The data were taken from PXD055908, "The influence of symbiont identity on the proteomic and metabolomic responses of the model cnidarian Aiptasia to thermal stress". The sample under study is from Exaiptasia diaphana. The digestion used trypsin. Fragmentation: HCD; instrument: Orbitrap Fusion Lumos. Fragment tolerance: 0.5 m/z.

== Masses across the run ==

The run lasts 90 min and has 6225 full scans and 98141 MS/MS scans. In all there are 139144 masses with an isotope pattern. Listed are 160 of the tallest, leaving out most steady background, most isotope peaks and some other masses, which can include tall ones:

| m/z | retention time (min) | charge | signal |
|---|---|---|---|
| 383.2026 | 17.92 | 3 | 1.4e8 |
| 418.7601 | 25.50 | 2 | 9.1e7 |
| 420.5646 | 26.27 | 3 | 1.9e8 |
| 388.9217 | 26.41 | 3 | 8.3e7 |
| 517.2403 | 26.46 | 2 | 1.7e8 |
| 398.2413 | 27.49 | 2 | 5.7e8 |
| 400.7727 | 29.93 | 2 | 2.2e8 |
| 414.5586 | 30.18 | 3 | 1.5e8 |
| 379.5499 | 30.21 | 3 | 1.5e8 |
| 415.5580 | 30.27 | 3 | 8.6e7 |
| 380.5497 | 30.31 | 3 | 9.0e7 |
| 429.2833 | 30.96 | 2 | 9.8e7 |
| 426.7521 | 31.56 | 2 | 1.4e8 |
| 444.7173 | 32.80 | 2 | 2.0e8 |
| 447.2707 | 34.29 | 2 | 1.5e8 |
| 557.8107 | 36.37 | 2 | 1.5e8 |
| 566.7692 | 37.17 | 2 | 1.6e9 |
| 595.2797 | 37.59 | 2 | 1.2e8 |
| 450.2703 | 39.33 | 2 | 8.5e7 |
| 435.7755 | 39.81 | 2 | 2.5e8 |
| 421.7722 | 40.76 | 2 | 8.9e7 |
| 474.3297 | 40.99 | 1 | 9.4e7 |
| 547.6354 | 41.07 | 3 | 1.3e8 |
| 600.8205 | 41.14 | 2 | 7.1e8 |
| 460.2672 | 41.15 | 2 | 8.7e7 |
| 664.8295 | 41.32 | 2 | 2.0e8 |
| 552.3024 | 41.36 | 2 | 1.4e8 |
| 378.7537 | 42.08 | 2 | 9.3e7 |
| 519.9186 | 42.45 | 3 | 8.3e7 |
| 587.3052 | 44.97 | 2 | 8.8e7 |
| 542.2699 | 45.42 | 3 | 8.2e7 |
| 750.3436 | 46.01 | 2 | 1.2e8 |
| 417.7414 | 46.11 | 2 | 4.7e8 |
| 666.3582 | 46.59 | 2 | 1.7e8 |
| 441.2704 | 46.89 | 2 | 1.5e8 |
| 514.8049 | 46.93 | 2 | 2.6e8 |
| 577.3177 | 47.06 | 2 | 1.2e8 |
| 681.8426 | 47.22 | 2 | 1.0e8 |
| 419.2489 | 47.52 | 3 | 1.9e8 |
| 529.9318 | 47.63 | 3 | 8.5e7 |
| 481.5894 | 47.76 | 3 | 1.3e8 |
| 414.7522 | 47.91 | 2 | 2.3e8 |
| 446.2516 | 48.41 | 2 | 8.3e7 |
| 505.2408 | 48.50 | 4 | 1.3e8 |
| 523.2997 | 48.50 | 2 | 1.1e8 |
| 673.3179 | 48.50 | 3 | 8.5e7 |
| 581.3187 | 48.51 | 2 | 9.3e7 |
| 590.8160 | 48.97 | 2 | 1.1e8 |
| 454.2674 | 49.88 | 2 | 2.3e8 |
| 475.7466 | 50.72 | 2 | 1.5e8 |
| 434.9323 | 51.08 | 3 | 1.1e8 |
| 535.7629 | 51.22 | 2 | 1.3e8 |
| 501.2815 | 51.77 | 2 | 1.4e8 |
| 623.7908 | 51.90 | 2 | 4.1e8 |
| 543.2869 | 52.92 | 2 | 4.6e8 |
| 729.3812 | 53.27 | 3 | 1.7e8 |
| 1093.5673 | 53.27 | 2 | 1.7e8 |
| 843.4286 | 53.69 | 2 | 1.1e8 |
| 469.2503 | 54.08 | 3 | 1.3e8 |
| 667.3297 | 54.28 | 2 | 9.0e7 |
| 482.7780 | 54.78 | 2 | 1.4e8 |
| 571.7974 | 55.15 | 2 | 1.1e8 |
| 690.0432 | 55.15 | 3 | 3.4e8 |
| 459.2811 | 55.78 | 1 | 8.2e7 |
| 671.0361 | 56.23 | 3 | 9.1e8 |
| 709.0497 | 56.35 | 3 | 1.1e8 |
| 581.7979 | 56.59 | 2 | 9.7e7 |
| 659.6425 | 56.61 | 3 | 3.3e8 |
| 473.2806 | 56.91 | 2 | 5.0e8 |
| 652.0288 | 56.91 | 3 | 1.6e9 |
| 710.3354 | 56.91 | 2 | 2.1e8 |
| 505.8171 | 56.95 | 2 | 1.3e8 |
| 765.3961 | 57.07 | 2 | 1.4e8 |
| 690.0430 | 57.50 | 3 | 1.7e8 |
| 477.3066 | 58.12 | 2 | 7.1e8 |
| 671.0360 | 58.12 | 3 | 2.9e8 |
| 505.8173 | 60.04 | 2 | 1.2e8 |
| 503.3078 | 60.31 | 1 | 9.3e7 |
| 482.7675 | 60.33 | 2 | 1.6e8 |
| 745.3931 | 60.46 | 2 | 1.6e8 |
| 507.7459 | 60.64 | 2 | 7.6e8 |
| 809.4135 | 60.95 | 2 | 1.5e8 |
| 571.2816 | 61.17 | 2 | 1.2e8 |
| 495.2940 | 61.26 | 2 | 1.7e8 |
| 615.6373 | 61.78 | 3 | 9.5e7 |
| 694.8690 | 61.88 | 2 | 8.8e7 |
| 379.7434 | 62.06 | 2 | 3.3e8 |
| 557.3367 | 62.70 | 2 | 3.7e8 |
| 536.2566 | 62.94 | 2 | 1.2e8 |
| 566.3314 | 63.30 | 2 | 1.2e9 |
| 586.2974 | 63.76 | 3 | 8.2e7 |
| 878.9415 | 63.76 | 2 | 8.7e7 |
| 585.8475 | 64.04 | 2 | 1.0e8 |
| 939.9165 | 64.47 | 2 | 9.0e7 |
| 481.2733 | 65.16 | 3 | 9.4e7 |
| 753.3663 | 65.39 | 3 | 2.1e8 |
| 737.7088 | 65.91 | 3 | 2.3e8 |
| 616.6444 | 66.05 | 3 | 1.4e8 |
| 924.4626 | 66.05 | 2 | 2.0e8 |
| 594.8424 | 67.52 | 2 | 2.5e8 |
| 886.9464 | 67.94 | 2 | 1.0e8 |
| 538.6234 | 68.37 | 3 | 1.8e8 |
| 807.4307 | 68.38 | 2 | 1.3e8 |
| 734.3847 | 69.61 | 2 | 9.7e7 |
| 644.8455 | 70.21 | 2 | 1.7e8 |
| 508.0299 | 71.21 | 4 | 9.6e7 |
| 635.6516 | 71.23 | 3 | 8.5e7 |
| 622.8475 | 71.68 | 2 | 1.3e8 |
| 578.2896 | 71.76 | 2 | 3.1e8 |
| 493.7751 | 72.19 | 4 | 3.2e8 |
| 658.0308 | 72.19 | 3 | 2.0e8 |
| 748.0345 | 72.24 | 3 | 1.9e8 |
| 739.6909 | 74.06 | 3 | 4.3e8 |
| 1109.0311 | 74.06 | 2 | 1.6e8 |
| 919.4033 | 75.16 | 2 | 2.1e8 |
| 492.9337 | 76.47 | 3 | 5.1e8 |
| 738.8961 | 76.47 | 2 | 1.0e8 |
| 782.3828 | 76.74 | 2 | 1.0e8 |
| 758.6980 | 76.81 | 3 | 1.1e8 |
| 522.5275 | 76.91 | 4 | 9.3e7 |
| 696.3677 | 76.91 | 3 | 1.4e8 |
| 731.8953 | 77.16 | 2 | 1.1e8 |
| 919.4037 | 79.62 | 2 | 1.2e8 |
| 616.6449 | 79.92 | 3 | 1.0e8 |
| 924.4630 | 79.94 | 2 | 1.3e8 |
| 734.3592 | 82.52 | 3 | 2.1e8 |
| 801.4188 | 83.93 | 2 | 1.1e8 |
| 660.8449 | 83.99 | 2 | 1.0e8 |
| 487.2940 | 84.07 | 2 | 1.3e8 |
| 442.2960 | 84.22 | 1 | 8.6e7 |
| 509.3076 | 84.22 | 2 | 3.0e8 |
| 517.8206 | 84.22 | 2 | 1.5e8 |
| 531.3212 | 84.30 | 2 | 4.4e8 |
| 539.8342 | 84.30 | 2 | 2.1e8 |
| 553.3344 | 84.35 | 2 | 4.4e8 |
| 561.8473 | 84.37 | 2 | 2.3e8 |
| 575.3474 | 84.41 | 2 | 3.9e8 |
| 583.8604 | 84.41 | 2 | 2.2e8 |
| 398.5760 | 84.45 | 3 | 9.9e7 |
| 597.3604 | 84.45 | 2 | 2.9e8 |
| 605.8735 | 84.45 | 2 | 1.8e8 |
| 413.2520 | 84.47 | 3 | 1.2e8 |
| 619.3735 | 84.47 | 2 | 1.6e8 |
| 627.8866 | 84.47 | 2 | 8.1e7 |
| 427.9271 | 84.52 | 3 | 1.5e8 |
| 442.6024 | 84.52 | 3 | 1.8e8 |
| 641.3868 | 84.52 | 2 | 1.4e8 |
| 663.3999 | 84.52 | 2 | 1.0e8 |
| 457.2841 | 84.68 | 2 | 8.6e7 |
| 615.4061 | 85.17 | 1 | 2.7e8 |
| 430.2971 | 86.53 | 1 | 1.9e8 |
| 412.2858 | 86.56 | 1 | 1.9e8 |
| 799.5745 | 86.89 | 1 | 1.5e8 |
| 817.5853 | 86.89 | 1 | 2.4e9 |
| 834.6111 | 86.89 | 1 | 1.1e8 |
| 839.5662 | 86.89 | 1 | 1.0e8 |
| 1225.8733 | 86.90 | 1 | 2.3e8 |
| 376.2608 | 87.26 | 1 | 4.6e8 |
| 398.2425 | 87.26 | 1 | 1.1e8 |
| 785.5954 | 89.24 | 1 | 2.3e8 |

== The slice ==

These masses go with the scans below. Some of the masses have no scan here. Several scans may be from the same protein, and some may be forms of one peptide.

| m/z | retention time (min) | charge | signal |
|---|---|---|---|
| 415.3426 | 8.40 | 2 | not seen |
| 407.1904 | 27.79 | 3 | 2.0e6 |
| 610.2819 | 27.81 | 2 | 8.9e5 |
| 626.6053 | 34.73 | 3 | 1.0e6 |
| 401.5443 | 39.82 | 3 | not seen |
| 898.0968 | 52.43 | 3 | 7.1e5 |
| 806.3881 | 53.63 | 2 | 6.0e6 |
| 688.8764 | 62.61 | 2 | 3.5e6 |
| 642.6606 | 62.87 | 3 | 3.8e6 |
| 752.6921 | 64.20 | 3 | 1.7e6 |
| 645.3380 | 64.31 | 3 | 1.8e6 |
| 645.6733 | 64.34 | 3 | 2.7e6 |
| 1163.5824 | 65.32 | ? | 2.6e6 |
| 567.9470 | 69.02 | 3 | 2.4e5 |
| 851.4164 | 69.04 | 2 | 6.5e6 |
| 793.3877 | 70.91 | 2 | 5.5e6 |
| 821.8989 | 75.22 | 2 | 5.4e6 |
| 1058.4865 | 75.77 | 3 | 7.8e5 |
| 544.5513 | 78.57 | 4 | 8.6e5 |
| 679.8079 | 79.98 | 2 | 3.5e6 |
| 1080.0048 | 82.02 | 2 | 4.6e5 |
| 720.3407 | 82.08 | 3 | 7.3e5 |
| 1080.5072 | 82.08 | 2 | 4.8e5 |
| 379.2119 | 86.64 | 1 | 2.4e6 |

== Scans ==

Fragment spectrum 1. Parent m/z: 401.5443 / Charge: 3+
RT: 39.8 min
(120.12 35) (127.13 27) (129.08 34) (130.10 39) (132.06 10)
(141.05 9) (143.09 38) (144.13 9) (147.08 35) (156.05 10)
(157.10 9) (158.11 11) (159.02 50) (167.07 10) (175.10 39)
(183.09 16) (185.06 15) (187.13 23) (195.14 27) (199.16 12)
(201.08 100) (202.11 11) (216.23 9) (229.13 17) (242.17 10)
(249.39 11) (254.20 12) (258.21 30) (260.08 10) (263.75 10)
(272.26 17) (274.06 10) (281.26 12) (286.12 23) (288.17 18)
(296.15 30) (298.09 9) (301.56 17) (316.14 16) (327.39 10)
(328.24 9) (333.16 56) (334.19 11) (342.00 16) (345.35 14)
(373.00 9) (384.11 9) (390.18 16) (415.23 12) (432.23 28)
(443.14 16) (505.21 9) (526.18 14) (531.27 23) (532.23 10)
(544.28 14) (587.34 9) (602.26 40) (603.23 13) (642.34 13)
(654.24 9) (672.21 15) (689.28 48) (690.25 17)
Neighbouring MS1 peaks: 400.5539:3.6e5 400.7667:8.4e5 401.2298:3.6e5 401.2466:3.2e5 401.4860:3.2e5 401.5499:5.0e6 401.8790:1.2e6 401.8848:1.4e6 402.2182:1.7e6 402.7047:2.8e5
Assignment: DIVWSPDSKR - confident
Matched peaks: 201.08 [a2], 159.02 [imm(W)], 689.28 [y6], 602.26 [y5], 175.10 [y1], 301.56 [y5²⁺ or b5²⁺], 229.13 [b2], 690.25 [y6 M+1], 390.18 [y3], 345.35 [y6²⁺], 544.28 [y9²⁺], 603.23 [y5 M+1], 505.21 [y4]

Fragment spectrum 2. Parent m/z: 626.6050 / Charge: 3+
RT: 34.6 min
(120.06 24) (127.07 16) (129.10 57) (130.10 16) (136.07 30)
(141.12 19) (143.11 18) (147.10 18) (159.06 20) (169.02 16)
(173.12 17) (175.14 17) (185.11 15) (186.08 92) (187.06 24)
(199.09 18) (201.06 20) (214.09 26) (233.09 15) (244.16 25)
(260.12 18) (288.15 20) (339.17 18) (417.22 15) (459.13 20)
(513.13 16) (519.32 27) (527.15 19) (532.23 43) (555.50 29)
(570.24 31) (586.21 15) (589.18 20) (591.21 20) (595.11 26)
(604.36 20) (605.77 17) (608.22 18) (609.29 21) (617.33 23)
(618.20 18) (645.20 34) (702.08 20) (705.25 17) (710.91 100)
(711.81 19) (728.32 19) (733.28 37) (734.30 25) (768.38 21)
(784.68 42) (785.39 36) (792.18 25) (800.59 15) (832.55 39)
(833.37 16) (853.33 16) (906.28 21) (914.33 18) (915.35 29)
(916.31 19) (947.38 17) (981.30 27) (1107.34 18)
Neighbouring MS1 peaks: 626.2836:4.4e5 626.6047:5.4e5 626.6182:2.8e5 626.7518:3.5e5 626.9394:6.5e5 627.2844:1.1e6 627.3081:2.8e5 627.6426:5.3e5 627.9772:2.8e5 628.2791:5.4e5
Assignment: NVEDPTDC(+57.02)DVYSQHAK - confident
Matched peaks: 710.91 [y12²⁺], 186.08 [a2], 129.10 [y1-H2O], 832.55 [y7], 733.28 [y6], 570.24 [y5], 136.07 [imm(Y)], 214.09 [b2], 768.38 [y13²⁺], 201.06 [y2-NH3], 147.10 [y1], 1107.34 [y9], 947.38 [y8], 833.37 [y7 M+1]

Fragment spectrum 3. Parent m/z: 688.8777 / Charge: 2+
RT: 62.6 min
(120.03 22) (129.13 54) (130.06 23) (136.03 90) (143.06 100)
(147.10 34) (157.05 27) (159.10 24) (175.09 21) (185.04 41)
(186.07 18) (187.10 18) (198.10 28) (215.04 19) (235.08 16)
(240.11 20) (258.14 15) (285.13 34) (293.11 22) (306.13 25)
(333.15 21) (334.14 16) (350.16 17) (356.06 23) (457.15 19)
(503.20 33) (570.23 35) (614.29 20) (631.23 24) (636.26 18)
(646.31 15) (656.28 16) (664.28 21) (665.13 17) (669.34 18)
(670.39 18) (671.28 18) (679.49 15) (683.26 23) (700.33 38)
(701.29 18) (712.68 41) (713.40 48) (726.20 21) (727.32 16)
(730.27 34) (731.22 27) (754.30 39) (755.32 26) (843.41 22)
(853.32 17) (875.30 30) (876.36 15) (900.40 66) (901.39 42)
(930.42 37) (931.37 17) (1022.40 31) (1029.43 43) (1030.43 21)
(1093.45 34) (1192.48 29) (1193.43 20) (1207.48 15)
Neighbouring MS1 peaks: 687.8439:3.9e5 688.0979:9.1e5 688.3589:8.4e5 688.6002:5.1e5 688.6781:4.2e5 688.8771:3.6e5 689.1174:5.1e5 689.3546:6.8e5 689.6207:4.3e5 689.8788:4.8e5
Assignment: IAYEGLVQGIGEK - confident
Matched peaks: 136.03 [imm(Y)], 900.40 [y9], 1029.43 [y10], 901.39 [y9 M+1], 185.04 [b2], 730.27 [y7], 147.10 [y1], 503.20 [y5], 1192.48 [y11], 157.05 [a2], 631.23 [y6], 843.41 [y8], 333.15 [y3], 1030.43 [y10 M+1], 1193.43 [y11 M+1], 258.14 [y2-H2O]

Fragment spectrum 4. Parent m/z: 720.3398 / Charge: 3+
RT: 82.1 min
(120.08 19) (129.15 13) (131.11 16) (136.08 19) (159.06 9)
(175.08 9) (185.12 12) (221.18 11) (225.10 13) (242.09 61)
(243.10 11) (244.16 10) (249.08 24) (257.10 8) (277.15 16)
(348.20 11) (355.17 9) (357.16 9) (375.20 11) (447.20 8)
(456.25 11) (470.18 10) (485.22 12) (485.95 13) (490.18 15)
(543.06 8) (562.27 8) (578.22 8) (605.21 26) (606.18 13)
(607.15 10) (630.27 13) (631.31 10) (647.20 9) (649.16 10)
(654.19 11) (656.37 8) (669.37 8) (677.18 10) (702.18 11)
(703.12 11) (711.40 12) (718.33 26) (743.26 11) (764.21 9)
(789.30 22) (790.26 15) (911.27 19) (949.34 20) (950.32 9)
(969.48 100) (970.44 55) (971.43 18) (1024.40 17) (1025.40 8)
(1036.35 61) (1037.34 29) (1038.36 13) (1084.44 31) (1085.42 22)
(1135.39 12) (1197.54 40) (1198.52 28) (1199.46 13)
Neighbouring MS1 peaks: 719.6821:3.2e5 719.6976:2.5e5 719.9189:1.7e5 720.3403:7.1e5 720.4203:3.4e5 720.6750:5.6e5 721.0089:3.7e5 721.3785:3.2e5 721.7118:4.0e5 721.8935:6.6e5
Assignment: YLAVSDDM(+15.99)LVSC(+57.02)AIDDTVR - confident
Matched peaks: 1036.35 [y9], 1037.34 [y9 M+1], 605.21 [y5], 718.33 [y6], 249.08 [a2], 789.30 [y7], 949.34 [y8], 136.08 [imm(Y)], 911.27 [b8], 1024.40 [b9], 277.15 [b2], 490.18 [y4], 606.18 [y5 M+1], 1135.39 [y10], 348.20 [b3], 375.20 [y3], 649.16 [b6], 175.08 [y1], 357.16 [y3-H2O], 764.21 [b7], 950.32 [y8 M+1], 1025.40 [b9 M+1], 447.20 [b4], 257.10 [y2-NH3], 562.27 [b10²⁺]

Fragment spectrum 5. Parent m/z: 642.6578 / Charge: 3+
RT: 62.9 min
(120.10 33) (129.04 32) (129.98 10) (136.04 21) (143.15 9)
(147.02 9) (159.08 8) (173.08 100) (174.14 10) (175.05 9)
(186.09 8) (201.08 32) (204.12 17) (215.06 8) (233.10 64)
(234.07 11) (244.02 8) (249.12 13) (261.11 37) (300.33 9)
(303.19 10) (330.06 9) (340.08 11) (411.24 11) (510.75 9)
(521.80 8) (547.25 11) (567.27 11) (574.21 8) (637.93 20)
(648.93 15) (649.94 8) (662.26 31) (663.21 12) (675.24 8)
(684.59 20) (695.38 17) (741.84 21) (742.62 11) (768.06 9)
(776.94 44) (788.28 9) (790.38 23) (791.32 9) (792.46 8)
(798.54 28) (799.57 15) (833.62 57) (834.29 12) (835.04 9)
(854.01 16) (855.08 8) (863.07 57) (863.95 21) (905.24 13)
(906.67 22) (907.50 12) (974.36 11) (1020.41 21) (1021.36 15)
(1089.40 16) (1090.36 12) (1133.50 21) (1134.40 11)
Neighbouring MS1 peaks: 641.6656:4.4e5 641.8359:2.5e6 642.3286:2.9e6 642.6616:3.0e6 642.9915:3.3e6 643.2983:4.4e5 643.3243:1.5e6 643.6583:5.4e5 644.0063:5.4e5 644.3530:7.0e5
Assignment: LFLYDGKDGELQDEVGK - confident
Matched peaks: 233.10 [a2], 833.62 [y15²⁺], 776.94 [y14²⁺], 261.11 [b2], 120.10 [imm(F)], 129.04 [y1-H2O], 136.04 [imm(Y)], 637.93 [y12²⁺], 695.38 [y13²⁺], 204.12 [y2], 1089.40 [y10], 1090.36 [y10 M+1], 974.36 [y9], 547.25 [y5], 303.19 [y3], 147.02 [y1], 788.28 [y7], 186.09 [y2-H2O], 675.24 [y6], 244.02 [b2-NH3]

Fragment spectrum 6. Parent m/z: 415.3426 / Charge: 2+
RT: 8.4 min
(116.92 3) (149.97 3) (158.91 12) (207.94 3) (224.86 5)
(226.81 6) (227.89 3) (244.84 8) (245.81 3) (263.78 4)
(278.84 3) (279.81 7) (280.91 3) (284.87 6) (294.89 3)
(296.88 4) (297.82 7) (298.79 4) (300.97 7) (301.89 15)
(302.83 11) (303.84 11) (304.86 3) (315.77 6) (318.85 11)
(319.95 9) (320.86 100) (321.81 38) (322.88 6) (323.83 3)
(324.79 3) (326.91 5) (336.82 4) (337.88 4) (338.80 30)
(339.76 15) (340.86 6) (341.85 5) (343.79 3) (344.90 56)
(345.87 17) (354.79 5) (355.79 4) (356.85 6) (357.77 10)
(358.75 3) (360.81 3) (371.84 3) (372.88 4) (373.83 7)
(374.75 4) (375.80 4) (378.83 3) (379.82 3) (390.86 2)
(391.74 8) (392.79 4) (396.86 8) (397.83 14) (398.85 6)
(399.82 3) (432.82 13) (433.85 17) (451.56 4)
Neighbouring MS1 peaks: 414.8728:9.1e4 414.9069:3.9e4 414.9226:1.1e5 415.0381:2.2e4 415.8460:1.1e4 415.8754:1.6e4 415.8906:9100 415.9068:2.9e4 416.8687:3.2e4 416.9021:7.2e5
Assignment: no peptide assigned

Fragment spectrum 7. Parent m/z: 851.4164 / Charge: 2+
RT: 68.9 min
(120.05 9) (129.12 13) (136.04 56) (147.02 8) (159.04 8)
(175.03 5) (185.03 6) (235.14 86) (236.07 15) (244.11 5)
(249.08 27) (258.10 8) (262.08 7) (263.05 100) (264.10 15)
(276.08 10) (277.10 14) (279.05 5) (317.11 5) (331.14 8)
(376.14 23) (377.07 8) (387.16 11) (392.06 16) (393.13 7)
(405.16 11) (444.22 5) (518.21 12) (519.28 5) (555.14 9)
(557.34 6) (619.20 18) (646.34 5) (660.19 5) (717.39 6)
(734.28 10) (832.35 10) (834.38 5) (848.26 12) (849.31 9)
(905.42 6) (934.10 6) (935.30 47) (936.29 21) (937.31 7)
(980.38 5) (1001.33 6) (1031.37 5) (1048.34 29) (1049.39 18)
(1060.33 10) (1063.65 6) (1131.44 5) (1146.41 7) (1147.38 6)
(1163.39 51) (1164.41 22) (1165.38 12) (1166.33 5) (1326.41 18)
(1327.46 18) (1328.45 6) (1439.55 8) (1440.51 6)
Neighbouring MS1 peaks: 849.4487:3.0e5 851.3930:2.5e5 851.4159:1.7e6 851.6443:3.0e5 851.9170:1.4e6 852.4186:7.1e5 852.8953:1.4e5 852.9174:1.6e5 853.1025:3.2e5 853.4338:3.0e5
Assignment: VYLYDLSNDTLEEK - confident
Matched peaks: 263.05 [b2], 235.14 [a2], 136.04 [imm(Y)], 1163.39 [y10], 935.30 [y8], 1048.34 [y9], 376.14 [b3], 1164.41 [y10 M+1], 936.29 [y8 M+1], 619.20 [y5], 1326.41 [y11], 1049.39 [y9 M+1], 1327.46 [y11 M+1], 518.21 [y4], 848.26 [y7], 387.16 [y3-H2O], 405.16 [y3], 276.08 [y2], 734.28 [y6], 377.07 [b3 M+1], 147.02 [y1], 1439.55 [y12], 258.10 [y2-H2O], 1146.41 [y10-NH3], 1440.51 [y12 M+1], 1147.38 [y10-NH3 M+1], 519.28 [y4 M+1], 1031.37 [y9-NH3]

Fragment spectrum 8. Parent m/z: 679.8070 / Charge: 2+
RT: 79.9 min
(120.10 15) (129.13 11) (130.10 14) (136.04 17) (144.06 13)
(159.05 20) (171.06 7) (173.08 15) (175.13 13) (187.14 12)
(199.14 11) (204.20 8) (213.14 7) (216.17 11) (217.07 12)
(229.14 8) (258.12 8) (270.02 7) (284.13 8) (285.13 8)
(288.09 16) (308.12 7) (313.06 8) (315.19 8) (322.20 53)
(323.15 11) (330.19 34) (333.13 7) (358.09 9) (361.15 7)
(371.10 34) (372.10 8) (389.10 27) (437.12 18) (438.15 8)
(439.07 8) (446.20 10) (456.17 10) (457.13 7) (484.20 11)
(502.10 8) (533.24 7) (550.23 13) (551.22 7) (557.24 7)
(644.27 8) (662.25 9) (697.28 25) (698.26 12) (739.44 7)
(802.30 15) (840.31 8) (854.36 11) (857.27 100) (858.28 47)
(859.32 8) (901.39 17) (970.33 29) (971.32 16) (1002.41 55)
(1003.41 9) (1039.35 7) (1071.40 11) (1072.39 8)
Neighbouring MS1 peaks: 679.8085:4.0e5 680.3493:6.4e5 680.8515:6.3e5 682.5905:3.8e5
Assignment: DGDTIC(+57.02)FIDFR - confident
Matched peaks: 857.27 [y6], 322.20 [y2], 858.28 [y6 M+1], 371.10 [b4-H2O], 970.33 [y7], 389.10 [b4], 697.28 [y5], 437.12 [y3], 288.09 [b3], 971.32 [y7 M+1], 173.08 [b2], 120.10 [imm(F)], 550.23 [y4], 175.13 [y1], 698.26 [y5 M+1], 1071.40 [y8], 484.20 [b5-H2O], 662.25 [b6], 840.31 [y6-NH3], 644.27 [b6-H2O], 502.10 [b5], 1072.39 [y8 M+1], 372.10 [b4-H2O M+1], 533.24 [y4-NH3], 361.15 [a4], 270.02 [b3-H2O]

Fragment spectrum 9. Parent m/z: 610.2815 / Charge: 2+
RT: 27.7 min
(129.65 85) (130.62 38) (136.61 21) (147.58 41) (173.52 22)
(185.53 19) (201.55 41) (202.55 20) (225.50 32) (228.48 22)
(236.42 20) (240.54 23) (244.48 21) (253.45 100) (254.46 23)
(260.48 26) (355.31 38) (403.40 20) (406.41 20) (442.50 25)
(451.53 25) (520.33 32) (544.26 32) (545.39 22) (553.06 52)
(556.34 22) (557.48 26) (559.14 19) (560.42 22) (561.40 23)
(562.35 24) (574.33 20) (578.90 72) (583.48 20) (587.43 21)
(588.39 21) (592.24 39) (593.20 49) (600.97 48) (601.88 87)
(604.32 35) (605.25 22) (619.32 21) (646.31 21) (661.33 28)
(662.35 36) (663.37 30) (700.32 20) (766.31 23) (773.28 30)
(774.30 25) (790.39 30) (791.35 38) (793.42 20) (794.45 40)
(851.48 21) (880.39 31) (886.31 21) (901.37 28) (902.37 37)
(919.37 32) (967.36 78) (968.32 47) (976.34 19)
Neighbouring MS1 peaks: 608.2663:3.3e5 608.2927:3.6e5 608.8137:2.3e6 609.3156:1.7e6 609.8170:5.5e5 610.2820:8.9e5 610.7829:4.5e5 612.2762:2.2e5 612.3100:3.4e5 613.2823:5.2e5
Assignment: DHSNFVNC(+57.02)VK - confident
Matched peaks: 967.36 [y8], 553.06 [y9²⁺], 968.32 [y8 M+1], 520.33 [y4], 880.39 [y7], 766.31 [y6], 619.32 [y5], 406.41 [y3], 700.32 [b6]

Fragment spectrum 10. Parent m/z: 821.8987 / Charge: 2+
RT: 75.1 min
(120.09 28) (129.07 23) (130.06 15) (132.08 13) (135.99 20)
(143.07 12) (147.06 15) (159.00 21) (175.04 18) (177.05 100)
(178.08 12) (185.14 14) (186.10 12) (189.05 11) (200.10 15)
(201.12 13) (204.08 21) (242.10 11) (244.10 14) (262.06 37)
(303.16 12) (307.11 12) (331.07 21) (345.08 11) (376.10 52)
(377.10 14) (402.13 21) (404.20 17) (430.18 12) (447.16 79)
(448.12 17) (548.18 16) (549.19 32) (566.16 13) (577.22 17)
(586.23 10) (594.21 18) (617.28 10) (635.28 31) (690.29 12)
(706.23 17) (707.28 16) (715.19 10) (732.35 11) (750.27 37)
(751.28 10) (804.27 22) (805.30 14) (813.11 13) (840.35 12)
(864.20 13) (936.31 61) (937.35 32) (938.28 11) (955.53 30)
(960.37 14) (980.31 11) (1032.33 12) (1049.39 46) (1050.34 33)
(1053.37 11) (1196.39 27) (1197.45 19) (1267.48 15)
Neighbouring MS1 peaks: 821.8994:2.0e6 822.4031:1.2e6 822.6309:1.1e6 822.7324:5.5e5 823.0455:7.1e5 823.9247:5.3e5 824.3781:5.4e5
Assignment: (+57.02)-FGNAFLWDSGSTVGK - leaning
Matched peaks: 177.05 [a1], 447.16 [b4], 936.31 [y9], 376.10 [b3], 1049.39 [y10], 262.06 [b2], 750.27 [y8], 1050.34 [y10 M+1], 937.35 [y9 M+1], 635.28 [y7], 120.09 [imm(F)], 1196.39 [y11], 129.07 [y1-H2O], 204.08 [y2], 159.00 [imm(W)], 1197.45 [y11 M+1], 594.21 [b5], 448.12 [b4 M+1], 577.22 [b5-NH3], 404.20 [y4], 548.18 [y6], 707.28 [b6], 1267.48 [y12], 147.06 [y1], 244.10 [b2-H2O], 377.10 [b3 M+1], 813.11 [precursor-H2O²⁺], 566.16 [a5], 690.29 [b6-NH3], 430.18 [b4-NH3], 303.16 [y3], 732.35 [y8-H2O], 751.28 [y8 M+1], 617.28 [y7-H2O]

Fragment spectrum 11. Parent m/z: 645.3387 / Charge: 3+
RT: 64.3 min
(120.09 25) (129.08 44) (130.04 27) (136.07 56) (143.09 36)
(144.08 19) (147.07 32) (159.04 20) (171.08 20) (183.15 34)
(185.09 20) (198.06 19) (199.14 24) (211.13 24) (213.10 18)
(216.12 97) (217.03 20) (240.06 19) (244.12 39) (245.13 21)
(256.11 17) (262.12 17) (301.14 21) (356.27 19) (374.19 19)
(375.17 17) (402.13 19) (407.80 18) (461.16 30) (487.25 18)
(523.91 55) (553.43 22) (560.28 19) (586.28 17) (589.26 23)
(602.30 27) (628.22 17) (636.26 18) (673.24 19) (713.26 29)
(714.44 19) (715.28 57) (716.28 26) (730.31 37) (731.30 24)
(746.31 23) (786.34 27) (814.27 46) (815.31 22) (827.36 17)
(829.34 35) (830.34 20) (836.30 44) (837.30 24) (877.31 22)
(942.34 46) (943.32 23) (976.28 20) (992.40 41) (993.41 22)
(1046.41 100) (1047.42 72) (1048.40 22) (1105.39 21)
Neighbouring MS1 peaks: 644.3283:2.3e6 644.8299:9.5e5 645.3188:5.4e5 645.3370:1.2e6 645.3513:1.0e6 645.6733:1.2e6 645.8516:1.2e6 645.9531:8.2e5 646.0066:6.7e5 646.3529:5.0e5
Assignment: DTRPTSGVQYVQQVLDK - confident
Matched peaks: 715.28 [b7], 136.07 [imm(Y)], 942.34 [b9], 814.27 [b8], 129.08 [y1-H2O], 992.40 [y8], 730.31 [y6], 829.34 [y7], 147.07 [y1], 713.26 [y6-NH3], 602.30 [y5], 716.28 [b7 M+1], 943.32 [b9 M+1], 993.41 [y8 M+1], 815.31 [b8 M+1], 553.43 [b10²⁺], 1105.39 [b10], 830.34 [y7 M+1], 407.80 [b8²⁺], 262.12 [y2]

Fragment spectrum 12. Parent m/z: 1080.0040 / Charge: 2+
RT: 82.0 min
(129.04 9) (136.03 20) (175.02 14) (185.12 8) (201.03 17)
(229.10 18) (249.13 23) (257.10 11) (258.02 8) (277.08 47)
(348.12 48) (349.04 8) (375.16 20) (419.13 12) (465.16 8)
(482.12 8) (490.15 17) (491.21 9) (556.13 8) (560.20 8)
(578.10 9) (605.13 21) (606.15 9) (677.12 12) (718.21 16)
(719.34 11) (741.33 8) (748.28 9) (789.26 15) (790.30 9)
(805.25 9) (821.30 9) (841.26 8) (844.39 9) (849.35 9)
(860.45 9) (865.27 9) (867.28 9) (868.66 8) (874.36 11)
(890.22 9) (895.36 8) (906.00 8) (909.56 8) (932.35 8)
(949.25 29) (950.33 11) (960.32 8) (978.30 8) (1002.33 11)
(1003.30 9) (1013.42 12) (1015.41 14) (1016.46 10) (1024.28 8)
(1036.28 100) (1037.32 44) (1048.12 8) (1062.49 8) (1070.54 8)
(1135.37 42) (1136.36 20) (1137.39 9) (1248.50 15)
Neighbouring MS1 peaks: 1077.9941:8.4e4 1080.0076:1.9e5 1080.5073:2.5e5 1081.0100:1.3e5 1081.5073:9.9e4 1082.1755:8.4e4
Same neutral mass as scan 4, at another charge and at about the same time. Shared peaks include scan 4's y3, y4, y5, y6, y7, y8, y9 and y10.
Assignment: YLAVSDDM(+15.99)LVSC(+57.02)AIDDTVR - confident
Matched peaks: 1036.28 [y9], 348.12 [b3], 277.08 [b2], 1037.32 [y9 M+1], 1135.37 [y10], 949.25 [y8], 249.13 [a2], 605.13 [y5], 375.16 [y3], 1136.36 [y10 M+1], 490.15 [y4], 718.21 [y6], 789.26 [y7], 1248.50 [y11], 175.02 [y1], 419.13 [a4], 950.33 [y8 M+1], 790.30 [y7 M+1], 606.15 [y5 M+1], 1024.28 [b9]

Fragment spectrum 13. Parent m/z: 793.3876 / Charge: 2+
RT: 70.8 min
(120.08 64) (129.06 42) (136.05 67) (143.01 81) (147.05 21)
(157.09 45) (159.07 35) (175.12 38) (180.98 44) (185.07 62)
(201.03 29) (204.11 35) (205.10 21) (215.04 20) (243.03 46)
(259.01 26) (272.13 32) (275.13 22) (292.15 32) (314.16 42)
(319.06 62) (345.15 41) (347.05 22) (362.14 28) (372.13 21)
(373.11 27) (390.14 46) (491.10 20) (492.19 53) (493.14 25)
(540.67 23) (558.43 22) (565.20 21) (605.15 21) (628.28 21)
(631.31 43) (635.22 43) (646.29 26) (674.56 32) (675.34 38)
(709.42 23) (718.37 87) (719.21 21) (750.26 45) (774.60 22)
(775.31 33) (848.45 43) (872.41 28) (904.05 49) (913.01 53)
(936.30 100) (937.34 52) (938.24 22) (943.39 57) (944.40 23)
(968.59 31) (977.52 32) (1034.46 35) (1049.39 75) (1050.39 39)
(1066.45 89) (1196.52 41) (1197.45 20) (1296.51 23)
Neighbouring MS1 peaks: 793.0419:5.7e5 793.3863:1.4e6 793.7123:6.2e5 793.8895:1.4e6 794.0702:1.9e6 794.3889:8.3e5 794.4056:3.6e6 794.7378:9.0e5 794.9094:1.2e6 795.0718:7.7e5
Assignment: FGNAFLWDSGSTVGK - confident
Matched peaks: 936.30 [y9], 1049.39 [y10], 319.06 [b3], 937.34 [y9 M+1], 390.14 [b4], 750.26 [y8], 635.22 [y7], 129.06 [y1-H2O], 1196.52 [y11], 1050.39 [y10 M+1], 159.07 [imm(W)], 204.11 [y2], 362.14 [a4], 373.11 [b4-NH3], 372.13 [b4-H2O], 147.05 [y1], 1197.45 [y11 M+1], 491.10 [y5]

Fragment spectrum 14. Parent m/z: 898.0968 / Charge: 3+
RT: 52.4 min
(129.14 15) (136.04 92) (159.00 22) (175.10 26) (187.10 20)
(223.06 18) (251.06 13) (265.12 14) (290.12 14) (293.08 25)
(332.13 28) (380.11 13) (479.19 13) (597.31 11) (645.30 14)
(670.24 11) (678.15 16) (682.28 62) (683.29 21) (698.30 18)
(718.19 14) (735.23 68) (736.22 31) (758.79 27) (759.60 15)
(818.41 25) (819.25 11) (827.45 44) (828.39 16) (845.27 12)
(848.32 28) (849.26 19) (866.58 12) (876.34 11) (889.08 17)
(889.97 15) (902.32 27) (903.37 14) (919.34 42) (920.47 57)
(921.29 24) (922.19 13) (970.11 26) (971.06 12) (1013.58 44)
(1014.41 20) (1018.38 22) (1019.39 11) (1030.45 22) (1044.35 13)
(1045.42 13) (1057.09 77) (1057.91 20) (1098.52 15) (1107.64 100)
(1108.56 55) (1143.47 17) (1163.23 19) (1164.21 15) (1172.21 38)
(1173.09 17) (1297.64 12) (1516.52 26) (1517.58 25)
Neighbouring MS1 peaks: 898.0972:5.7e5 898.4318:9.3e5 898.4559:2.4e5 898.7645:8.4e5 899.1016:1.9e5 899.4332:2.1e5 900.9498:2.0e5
Assignment: VSYETSSVSVHPGQSEVAIGSATEDR - confident
Matched peaks: 1107.64 [y22²⁺], 136.04 [imm(Y)], 1057.09 [y21²⁺], 735.23 [y7], 682.28 [y13²⁺], 920.47 [y18²⁺], 827.45 [y16²⁺], 1013.58 [y20²⁺], 919.34 [y9], 1172.21 [y23²⁺], 736.22 [y7 M+1], 848.32 [y8], 332.13 [b3-H2O], 902.32 [y9-NH3], 758.79 [y15²⁺], 970.11 [y19²⁺], 1516.52 [y15], 175.10 [y1], 1517.58 [y15 M+1], 818.41 [y16-H2O²⁺], 159.00 [a2], 1018.38 [y10], 187.10 [b2], 849.26 [y8 M+1], 678.15 [y6], 1098.52 [y22-H2O²⁺], 290.12 [y2], 903.37 [y9-NH3 M+1], 718.19 [y7-NH3], 479.19 [b4], 1019.39 [y10 M+1]

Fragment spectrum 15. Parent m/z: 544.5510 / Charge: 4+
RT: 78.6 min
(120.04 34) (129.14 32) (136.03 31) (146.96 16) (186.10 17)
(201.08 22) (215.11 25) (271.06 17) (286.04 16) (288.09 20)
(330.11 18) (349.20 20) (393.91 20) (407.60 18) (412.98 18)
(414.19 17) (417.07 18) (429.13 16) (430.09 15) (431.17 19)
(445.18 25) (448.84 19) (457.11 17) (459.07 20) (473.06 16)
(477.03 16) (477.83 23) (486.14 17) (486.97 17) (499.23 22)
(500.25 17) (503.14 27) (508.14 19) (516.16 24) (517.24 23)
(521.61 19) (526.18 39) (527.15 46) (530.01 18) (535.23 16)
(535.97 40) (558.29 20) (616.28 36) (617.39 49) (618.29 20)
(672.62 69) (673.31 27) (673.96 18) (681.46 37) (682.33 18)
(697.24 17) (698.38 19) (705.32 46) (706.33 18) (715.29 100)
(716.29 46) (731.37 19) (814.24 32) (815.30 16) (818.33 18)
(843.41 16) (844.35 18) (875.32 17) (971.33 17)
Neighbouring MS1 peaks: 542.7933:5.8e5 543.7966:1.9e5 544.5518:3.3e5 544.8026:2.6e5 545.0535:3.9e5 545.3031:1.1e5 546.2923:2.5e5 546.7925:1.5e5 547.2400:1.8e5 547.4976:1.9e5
Compared with scan 11, this peptide measures about 241.18 Da heavier. Recurring here: that scan's b8, b8²⁺ and y1. Moved by the same mass: scan 11's y2 to 503.14 (y4 here), y5 to 843.41 (y7 here).
Assignment: DTRPTSGVQYVQQVLDKLK - confident
Matched peaks: 715.29 [y6], 617.39 [y10²⁺], 716.29 [y6 M+1], 535.97 [y9²⁺], 681.46 [y11²⁺], 616.28 [y5], 814.24 [b8], 136.03 [imm(Y)], 503.14 [y4], 407.60 [b8²⁺], 486.14 [y4-NH3 or y8²⁺], 697.24 [b7-H2O or y6-H2O], 286.04 [b5²⁺], 843.41 [y7], 815.30 [b8 M+1], 146.96 [y1]

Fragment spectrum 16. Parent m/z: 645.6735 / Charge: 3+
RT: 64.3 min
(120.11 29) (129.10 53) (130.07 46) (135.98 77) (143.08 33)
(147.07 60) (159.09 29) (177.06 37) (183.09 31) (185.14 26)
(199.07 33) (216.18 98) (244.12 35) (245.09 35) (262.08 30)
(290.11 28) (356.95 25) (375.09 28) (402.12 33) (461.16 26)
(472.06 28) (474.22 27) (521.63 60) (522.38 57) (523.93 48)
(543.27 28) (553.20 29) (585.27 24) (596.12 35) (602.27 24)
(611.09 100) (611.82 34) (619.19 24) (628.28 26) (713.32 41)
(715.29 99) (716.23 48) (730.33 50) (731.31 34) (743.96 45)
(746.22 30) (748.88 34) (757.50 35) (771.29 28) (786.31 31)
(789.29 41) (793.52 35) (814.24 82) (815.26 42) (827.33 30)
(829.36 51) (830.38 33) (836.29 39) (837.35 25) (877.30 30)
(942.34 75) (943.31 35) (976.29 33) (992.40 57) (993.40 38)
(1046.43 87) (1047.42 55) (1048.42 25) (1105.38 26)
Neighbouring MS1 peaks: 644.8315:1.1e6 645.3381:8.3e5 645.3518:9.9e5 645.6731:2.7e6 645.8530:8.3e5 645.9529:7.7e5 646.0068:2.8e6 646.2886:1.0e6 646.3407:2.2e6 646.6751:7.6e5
Assignment: DTRPTSGVQYVQQVLDK selected as M+1 - confident
Matched peaks: 715.29 [b7], 814.24 [b8], 135.98 [imm(Y)], 942.34 [b9], 147.07 [y1], 992.40 [y8], 829.36 [y7], 730.33 [y6], 716.23 [b7 M+1], 815.26 [b8 M+1], 993.40 [y8 M+1], 943.31 [b9 M+1], 830.38 [y7 M+1], 262.08 [y2], 553.20 [b10²⁺ or b5-H2O], 375.09 [y3], 472.06 [b9²⁺], 771.29 [b14-H2O²⁺], 543.27 [a5], 474.22 [y4], 1105.38 [b10], 585.27 [y5-NH3], 602.27 [y5]

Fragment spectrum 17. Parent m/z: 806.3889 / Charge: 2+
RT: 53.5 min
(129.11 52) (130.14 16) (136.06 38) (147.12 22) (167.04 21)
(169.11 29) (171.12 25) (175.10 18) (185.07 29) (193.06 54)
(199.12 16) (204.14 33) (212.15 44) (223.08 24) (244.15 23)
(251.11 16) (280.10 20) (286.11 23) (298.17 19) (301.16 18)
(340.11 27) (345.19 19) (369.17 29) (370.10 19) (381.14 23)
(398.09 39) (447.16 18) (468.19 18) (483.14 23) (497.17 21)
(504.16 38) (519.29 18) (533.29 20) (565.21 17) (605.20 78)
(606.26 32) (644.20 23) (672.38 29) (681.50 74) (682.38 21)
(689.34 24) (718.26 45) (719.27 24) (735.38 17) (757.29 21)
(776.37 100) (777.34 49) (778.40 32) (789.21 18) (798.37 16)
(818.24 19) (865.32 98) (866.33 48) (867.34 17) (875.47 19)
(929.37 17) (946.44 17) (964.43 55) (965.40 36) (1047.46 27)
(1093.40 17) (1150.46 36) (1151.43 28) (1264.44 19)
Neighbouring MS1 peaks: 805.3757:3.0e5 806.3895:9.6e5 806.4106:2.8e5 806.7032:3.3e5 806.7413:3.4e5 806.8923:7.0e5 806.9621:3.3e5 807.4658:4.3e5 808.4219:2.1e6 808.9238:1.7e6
Assignment: YSPNGEVFITGGADGK - confident
Matched peaks: 865.32 [y9], 605.20 [y7], 681.50 [y14²⁺], 964.43 [y10], 129.11 [y1-H2O], 866.33 [y9 M+1], 718.26 [y8], 504.16 [y6], 965.40 [y10 M+1], 1150.46 [y12], 204.14 [y2], 606.26 [y7 M+1], 1151.43 [y12 M+1], 223.08 [a2], 147.12 [y1], 1264.44 [y13], 301.16 [y3-H2O], 447.16 [y5], 519.29 [b5], 946.44 [y10-H2O], 1093.40 [y11], 251.11 [b2]

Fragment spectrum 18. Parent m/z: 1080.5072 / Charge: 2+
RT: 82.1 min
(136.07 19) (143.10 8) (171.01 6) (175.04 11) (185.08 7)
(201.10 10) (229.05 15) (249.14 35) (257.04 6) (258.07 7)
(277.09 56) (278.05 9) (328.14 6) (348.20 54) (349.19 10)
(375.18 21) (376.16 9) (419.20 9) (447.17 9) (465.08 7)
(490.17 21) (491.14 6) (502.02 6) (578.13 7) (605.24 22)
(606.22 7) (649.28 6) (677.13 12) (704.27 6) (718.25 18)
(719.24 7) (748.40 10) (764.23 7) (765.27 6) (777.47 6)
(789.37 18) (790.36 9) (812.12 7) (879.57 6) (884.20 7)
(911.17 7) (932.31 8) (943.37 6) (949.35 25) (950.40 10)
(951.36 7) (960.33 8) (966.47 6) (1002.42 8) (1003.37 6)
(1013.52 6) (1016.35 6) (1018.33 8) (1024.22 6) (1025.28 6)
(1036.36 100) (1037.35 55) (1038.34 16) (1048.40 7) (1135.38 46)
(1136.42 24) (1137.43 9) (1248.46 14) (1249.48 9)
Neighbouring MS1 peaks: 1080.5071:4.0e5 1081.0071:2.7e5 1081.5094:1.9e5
Assignment: YLAVSDDM(+15.99)LVSC(+57.02)AIDDTVR selected as M+1 - confident
Matched peaks: 1036.36 [y9], 277.09 [b2], 1037.35 [y9 M+1], 348.20 [b3], 1135.38 [y10], 249.14 [a2], 949.35 [y8], 1136.42 [y10 M+1], 605.24 [y5], 490.17 [y4], 375.18 [y3], 789.37 [y7], 718.25 [y6], 1248.46 [y11], 175.04 [y1], 950.40 [y8 M+1], 447.17 [b4], 419.20 [a4], 1249.48 [y11 M+1], 790.36 [y7 M+1], 932.31 [y8-NH3], 1018.33 [y9-H2O], 719.24 [y6 M+1], 764.23 [b7], 911.17 [b8], 606.22 [y5 M+1], 491.14 [y4 M+1], 257.04 [y2-NH3], 649.28 [b6]

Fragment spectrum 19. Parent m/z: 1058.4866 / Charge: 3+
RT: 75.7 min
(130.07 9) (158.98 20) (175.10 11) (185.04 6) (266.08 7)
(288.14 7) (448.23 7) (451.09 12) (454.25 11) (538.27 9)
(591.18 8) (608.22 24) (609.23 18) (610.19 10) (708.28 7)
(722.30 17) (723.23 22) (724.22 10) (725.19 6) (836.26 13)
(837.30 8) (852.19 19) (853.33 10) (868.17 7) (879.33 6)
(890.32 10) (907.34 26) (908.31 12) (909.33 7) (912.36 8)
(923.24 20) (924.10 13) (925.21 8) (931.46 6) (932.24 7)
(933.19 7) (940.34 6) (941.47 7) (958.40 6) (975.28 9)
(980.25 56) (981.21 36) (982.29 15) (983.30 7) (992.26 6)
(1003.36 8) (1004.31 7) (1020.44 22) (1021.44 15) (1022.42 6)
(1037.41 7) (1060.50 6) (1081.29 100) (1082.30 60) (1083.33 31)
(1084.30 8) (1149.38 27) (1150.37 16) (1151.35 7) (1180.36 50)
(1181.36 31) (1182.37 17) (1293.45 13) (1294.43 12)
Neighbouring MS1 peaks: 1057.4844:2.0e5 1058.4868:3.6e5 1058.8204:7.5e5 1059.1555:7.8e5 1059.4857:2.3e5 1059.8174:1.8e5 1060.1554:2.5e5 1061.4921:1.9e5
Assignment: GAHNASALNALEWTDNNTLVTGAEDC(+57.02)C(+57.02)LR - confident
Matched peaks: 1081.29 [y9], 1082.30 [y9 M+1], 980.25 [y8], 1180.36 [y10], 981.21 [y8 M+1], 1181.36 [y10 M+1], 1149.38 [b12], 907.34 [b10], 608.22 [y4], 1020.44 [b11], 723.23 [y5], 158.98 [imm(W)], 923.24 [y7], 852.19 [y6], 722.30 [b8], 1150.37 [b12 M+1], 1021.44 [b11 M+1], 924.10 [y7 M+1], 1293.45 [y11], 836.26 [b9], 908.31 [b10 M+1], 1294.43 [y11 M+1], 451.09 [b5], 454.25 [b10²⁺], 175.10 [y1], 724.22 [y5 M+1], 890.32 [b17²⁺ or b10-NH3], 853.33 [y6 M+1], 837.30 [b9 M+1], 1003.36 [b11-NH3], 448.23 [y3], 266.08 [b3], 288.14 [y2], 879.33 [a10]

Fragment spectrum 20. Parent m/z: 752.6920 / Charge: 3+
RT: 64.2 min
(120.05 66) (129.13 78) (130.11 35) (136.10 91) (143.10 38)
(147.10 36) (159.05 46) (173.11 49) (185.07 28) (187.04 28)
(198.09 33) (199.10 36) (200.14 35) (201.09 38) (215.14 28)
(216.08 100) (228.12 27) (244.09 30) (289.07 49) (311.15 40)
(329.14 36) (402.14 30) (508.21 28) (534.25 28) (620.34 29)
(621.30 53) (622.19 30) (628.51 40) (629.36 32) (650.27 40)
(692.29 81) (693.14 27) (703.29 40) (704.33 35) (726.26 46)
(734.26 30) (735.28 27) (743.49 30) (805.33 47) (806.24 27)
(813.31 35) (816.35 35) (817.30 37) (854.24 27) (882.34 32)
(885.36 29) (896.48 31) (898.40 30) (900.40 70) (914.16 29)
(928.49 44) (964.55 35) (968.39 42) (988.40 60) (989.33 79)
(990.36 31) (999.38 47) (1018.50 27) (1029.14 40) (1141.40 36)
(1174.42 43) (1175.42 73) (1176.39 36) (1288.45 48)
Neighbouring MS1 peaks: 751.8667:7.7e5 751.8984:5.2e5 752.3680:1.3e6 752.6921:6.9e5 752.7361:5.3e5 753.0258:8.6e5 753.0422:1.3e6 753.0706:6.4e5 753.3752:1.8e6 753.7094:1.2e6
Assignment: DVH(+57.02)VAAYSPSGFYIASGDASGK - leaning or D(+57.02)VHVAAYSPSGFYIASGDASGK - doubtful
Localization is not certain.
Matched peaks for the leading candidate: 136.10 [imm(Y)], 692.29 [y8], 900.40 [b8], 120.05 [imm(F)], 621.30 [y7], 805.33 [y9], 726.26 [b13²⁺], 968.39 [y10], 650.27 [b6], 147.10 [y1], 1141.40 [b11], 813.31 [b7], 882.34 [b8-H2O], 187.04 [a2 or y2-NH3], 508.21 [b4], 534.25 [y6], 215.14 [b2], 693.14 [y8 M+1], 806.24 [y9 M+1]

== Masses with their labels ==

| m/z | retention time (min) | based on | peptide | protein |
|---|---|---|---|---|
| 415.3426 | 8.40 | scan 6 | not assigned | - |
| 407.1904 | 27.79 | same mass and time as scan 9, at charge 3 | DHSNFVNC(+57.02)VK | Actin-interacting protein 1 (A0A913X0L7) |
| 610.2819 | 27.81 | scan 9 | DHSNFVNC(+57.02)VK | Actin-interacting protein 1 (A0A913X0L7) |
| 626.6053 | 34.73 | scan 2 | NVEDPTDC(+57.02)DVYSQHAK | Actin-interacting protein 1 (A0A913X0L7) |
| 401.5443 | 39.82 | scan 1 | DIVWSPDSKR | Actin-interacting protein 1 (A0A913X0L7) |
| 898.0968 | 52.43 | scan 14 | VSYETSSVSVHPGQSEVAIGSATEDR | Actin-interacting protein 1 (A0A913X0L7) |
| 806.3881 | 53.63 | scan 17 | YSPNGEVFITGGADGK | Actin-interacting protein 1 (A0A913X0L7) |
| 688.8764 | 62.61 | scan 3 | IAYEGLVQGIGEK | phosphoglycerate mutase (2,3-diphosphoglycerate-independent) (A0A913XPR5) |
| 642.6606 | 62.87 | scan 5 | LFLYDGKDGELQDEVGK | Actin-interacting protein 1 (A0A913X0L7) |
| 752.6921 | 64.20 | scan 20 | DVH(+57.02)VAAYSPSGFYIASGDASGK (uncertain) | Actin-interacting protein 1 (A0A913X0L7), if the peptide is right |
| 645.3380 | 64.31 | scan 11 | DTRPTSGVQYVQQVLDK | phosphoglycerate mutase (2,3-diphosphoglycerate-independent) (A0A913XPR5) |
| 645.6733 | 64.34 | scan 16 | DTRPTSGVQYVQQVLDK selected as M+1 | phosphoglycerate mutase (2,3-diphosphoglycerate-independent) (A0A913XPR5) |
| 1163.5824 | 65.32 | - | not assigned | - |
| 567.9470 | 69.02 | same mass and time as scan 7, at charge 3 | VYLYDLSNDTLEEK | Actin-interacting protein 1 (A0A913X0L7) |
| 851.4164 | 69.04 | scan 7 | VYLYDLSNDTLEEK | Actin-interacting protein 1 (A0A913X0L7) |
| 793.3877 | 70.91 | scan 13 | FGNAFLWDSGSTVGK | Actin-interacting protein 1 (A0A913X0L7) |
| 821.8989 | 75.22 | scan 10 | (+57.02)-FGNAFLWDSGSTVGK (uncertain) | Actin-interacting protein 1 (A0A913X0L7), if the peptide is right |
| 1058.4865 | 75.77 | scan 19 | GAHNASALNALEWTDNNTLVTGAEDC(+57.02)C(+57.02)LR | Actin-interacting protein 1 (A0A913X0L7) |
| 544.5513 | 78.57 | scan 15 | DTRPTSGVQYVQQVLDKLK | phosphoglycerate mutase (2,3-diphosphoglycerate-independent) (A0A913XPR5) |
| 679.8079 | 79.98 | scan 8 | DGDTIC(+57.02)FIDFR | phosphoglycerate mutase (2,3-diphosphoglycerate-independent) (A0A913XPR5) |
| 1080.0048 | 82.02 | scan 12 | YLAVSDDM(+15.99)LVSC(+57.02)AIDDTVR | Actin-interacting protein 1 (A0A913X0L7) |
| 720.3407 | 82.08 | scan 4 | YLAVSDDM(+15.99)LVSC(+57.02)AIDDTVR | Actin-interacting protein 1 (A0A913X0L7) |
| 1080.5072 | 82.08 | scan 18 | YLAVSDDM(+15.99)LVSC(+57.02)AIDDTVR selected as M+1 | Actin-interacting protein 1 (A0A913X0L7) |
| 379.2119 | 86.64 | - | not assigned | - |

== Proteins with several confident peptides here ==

- Scans 1, 2, 4, 5, 7, 9, 12, 13, 14, 17, 18 and 19: 10 peptides of Actin-interacting protein 1 (A0A913X0L7). These scans cover residues 44-59, 107-116, 127-141, 187-229, 372-390, 443-482 and 574-602 of its 608 residues. Scans 10 and 20 may belong here too.
- Scans 3, 8, 11, 15 and 16: 4 peptides of phosphoglycerate mutase (2,3-diphosphoglycerate-independent) (A0A913XPR5). These scans cover residues 158-176, 204-216 and 256-266 of its 515 residues.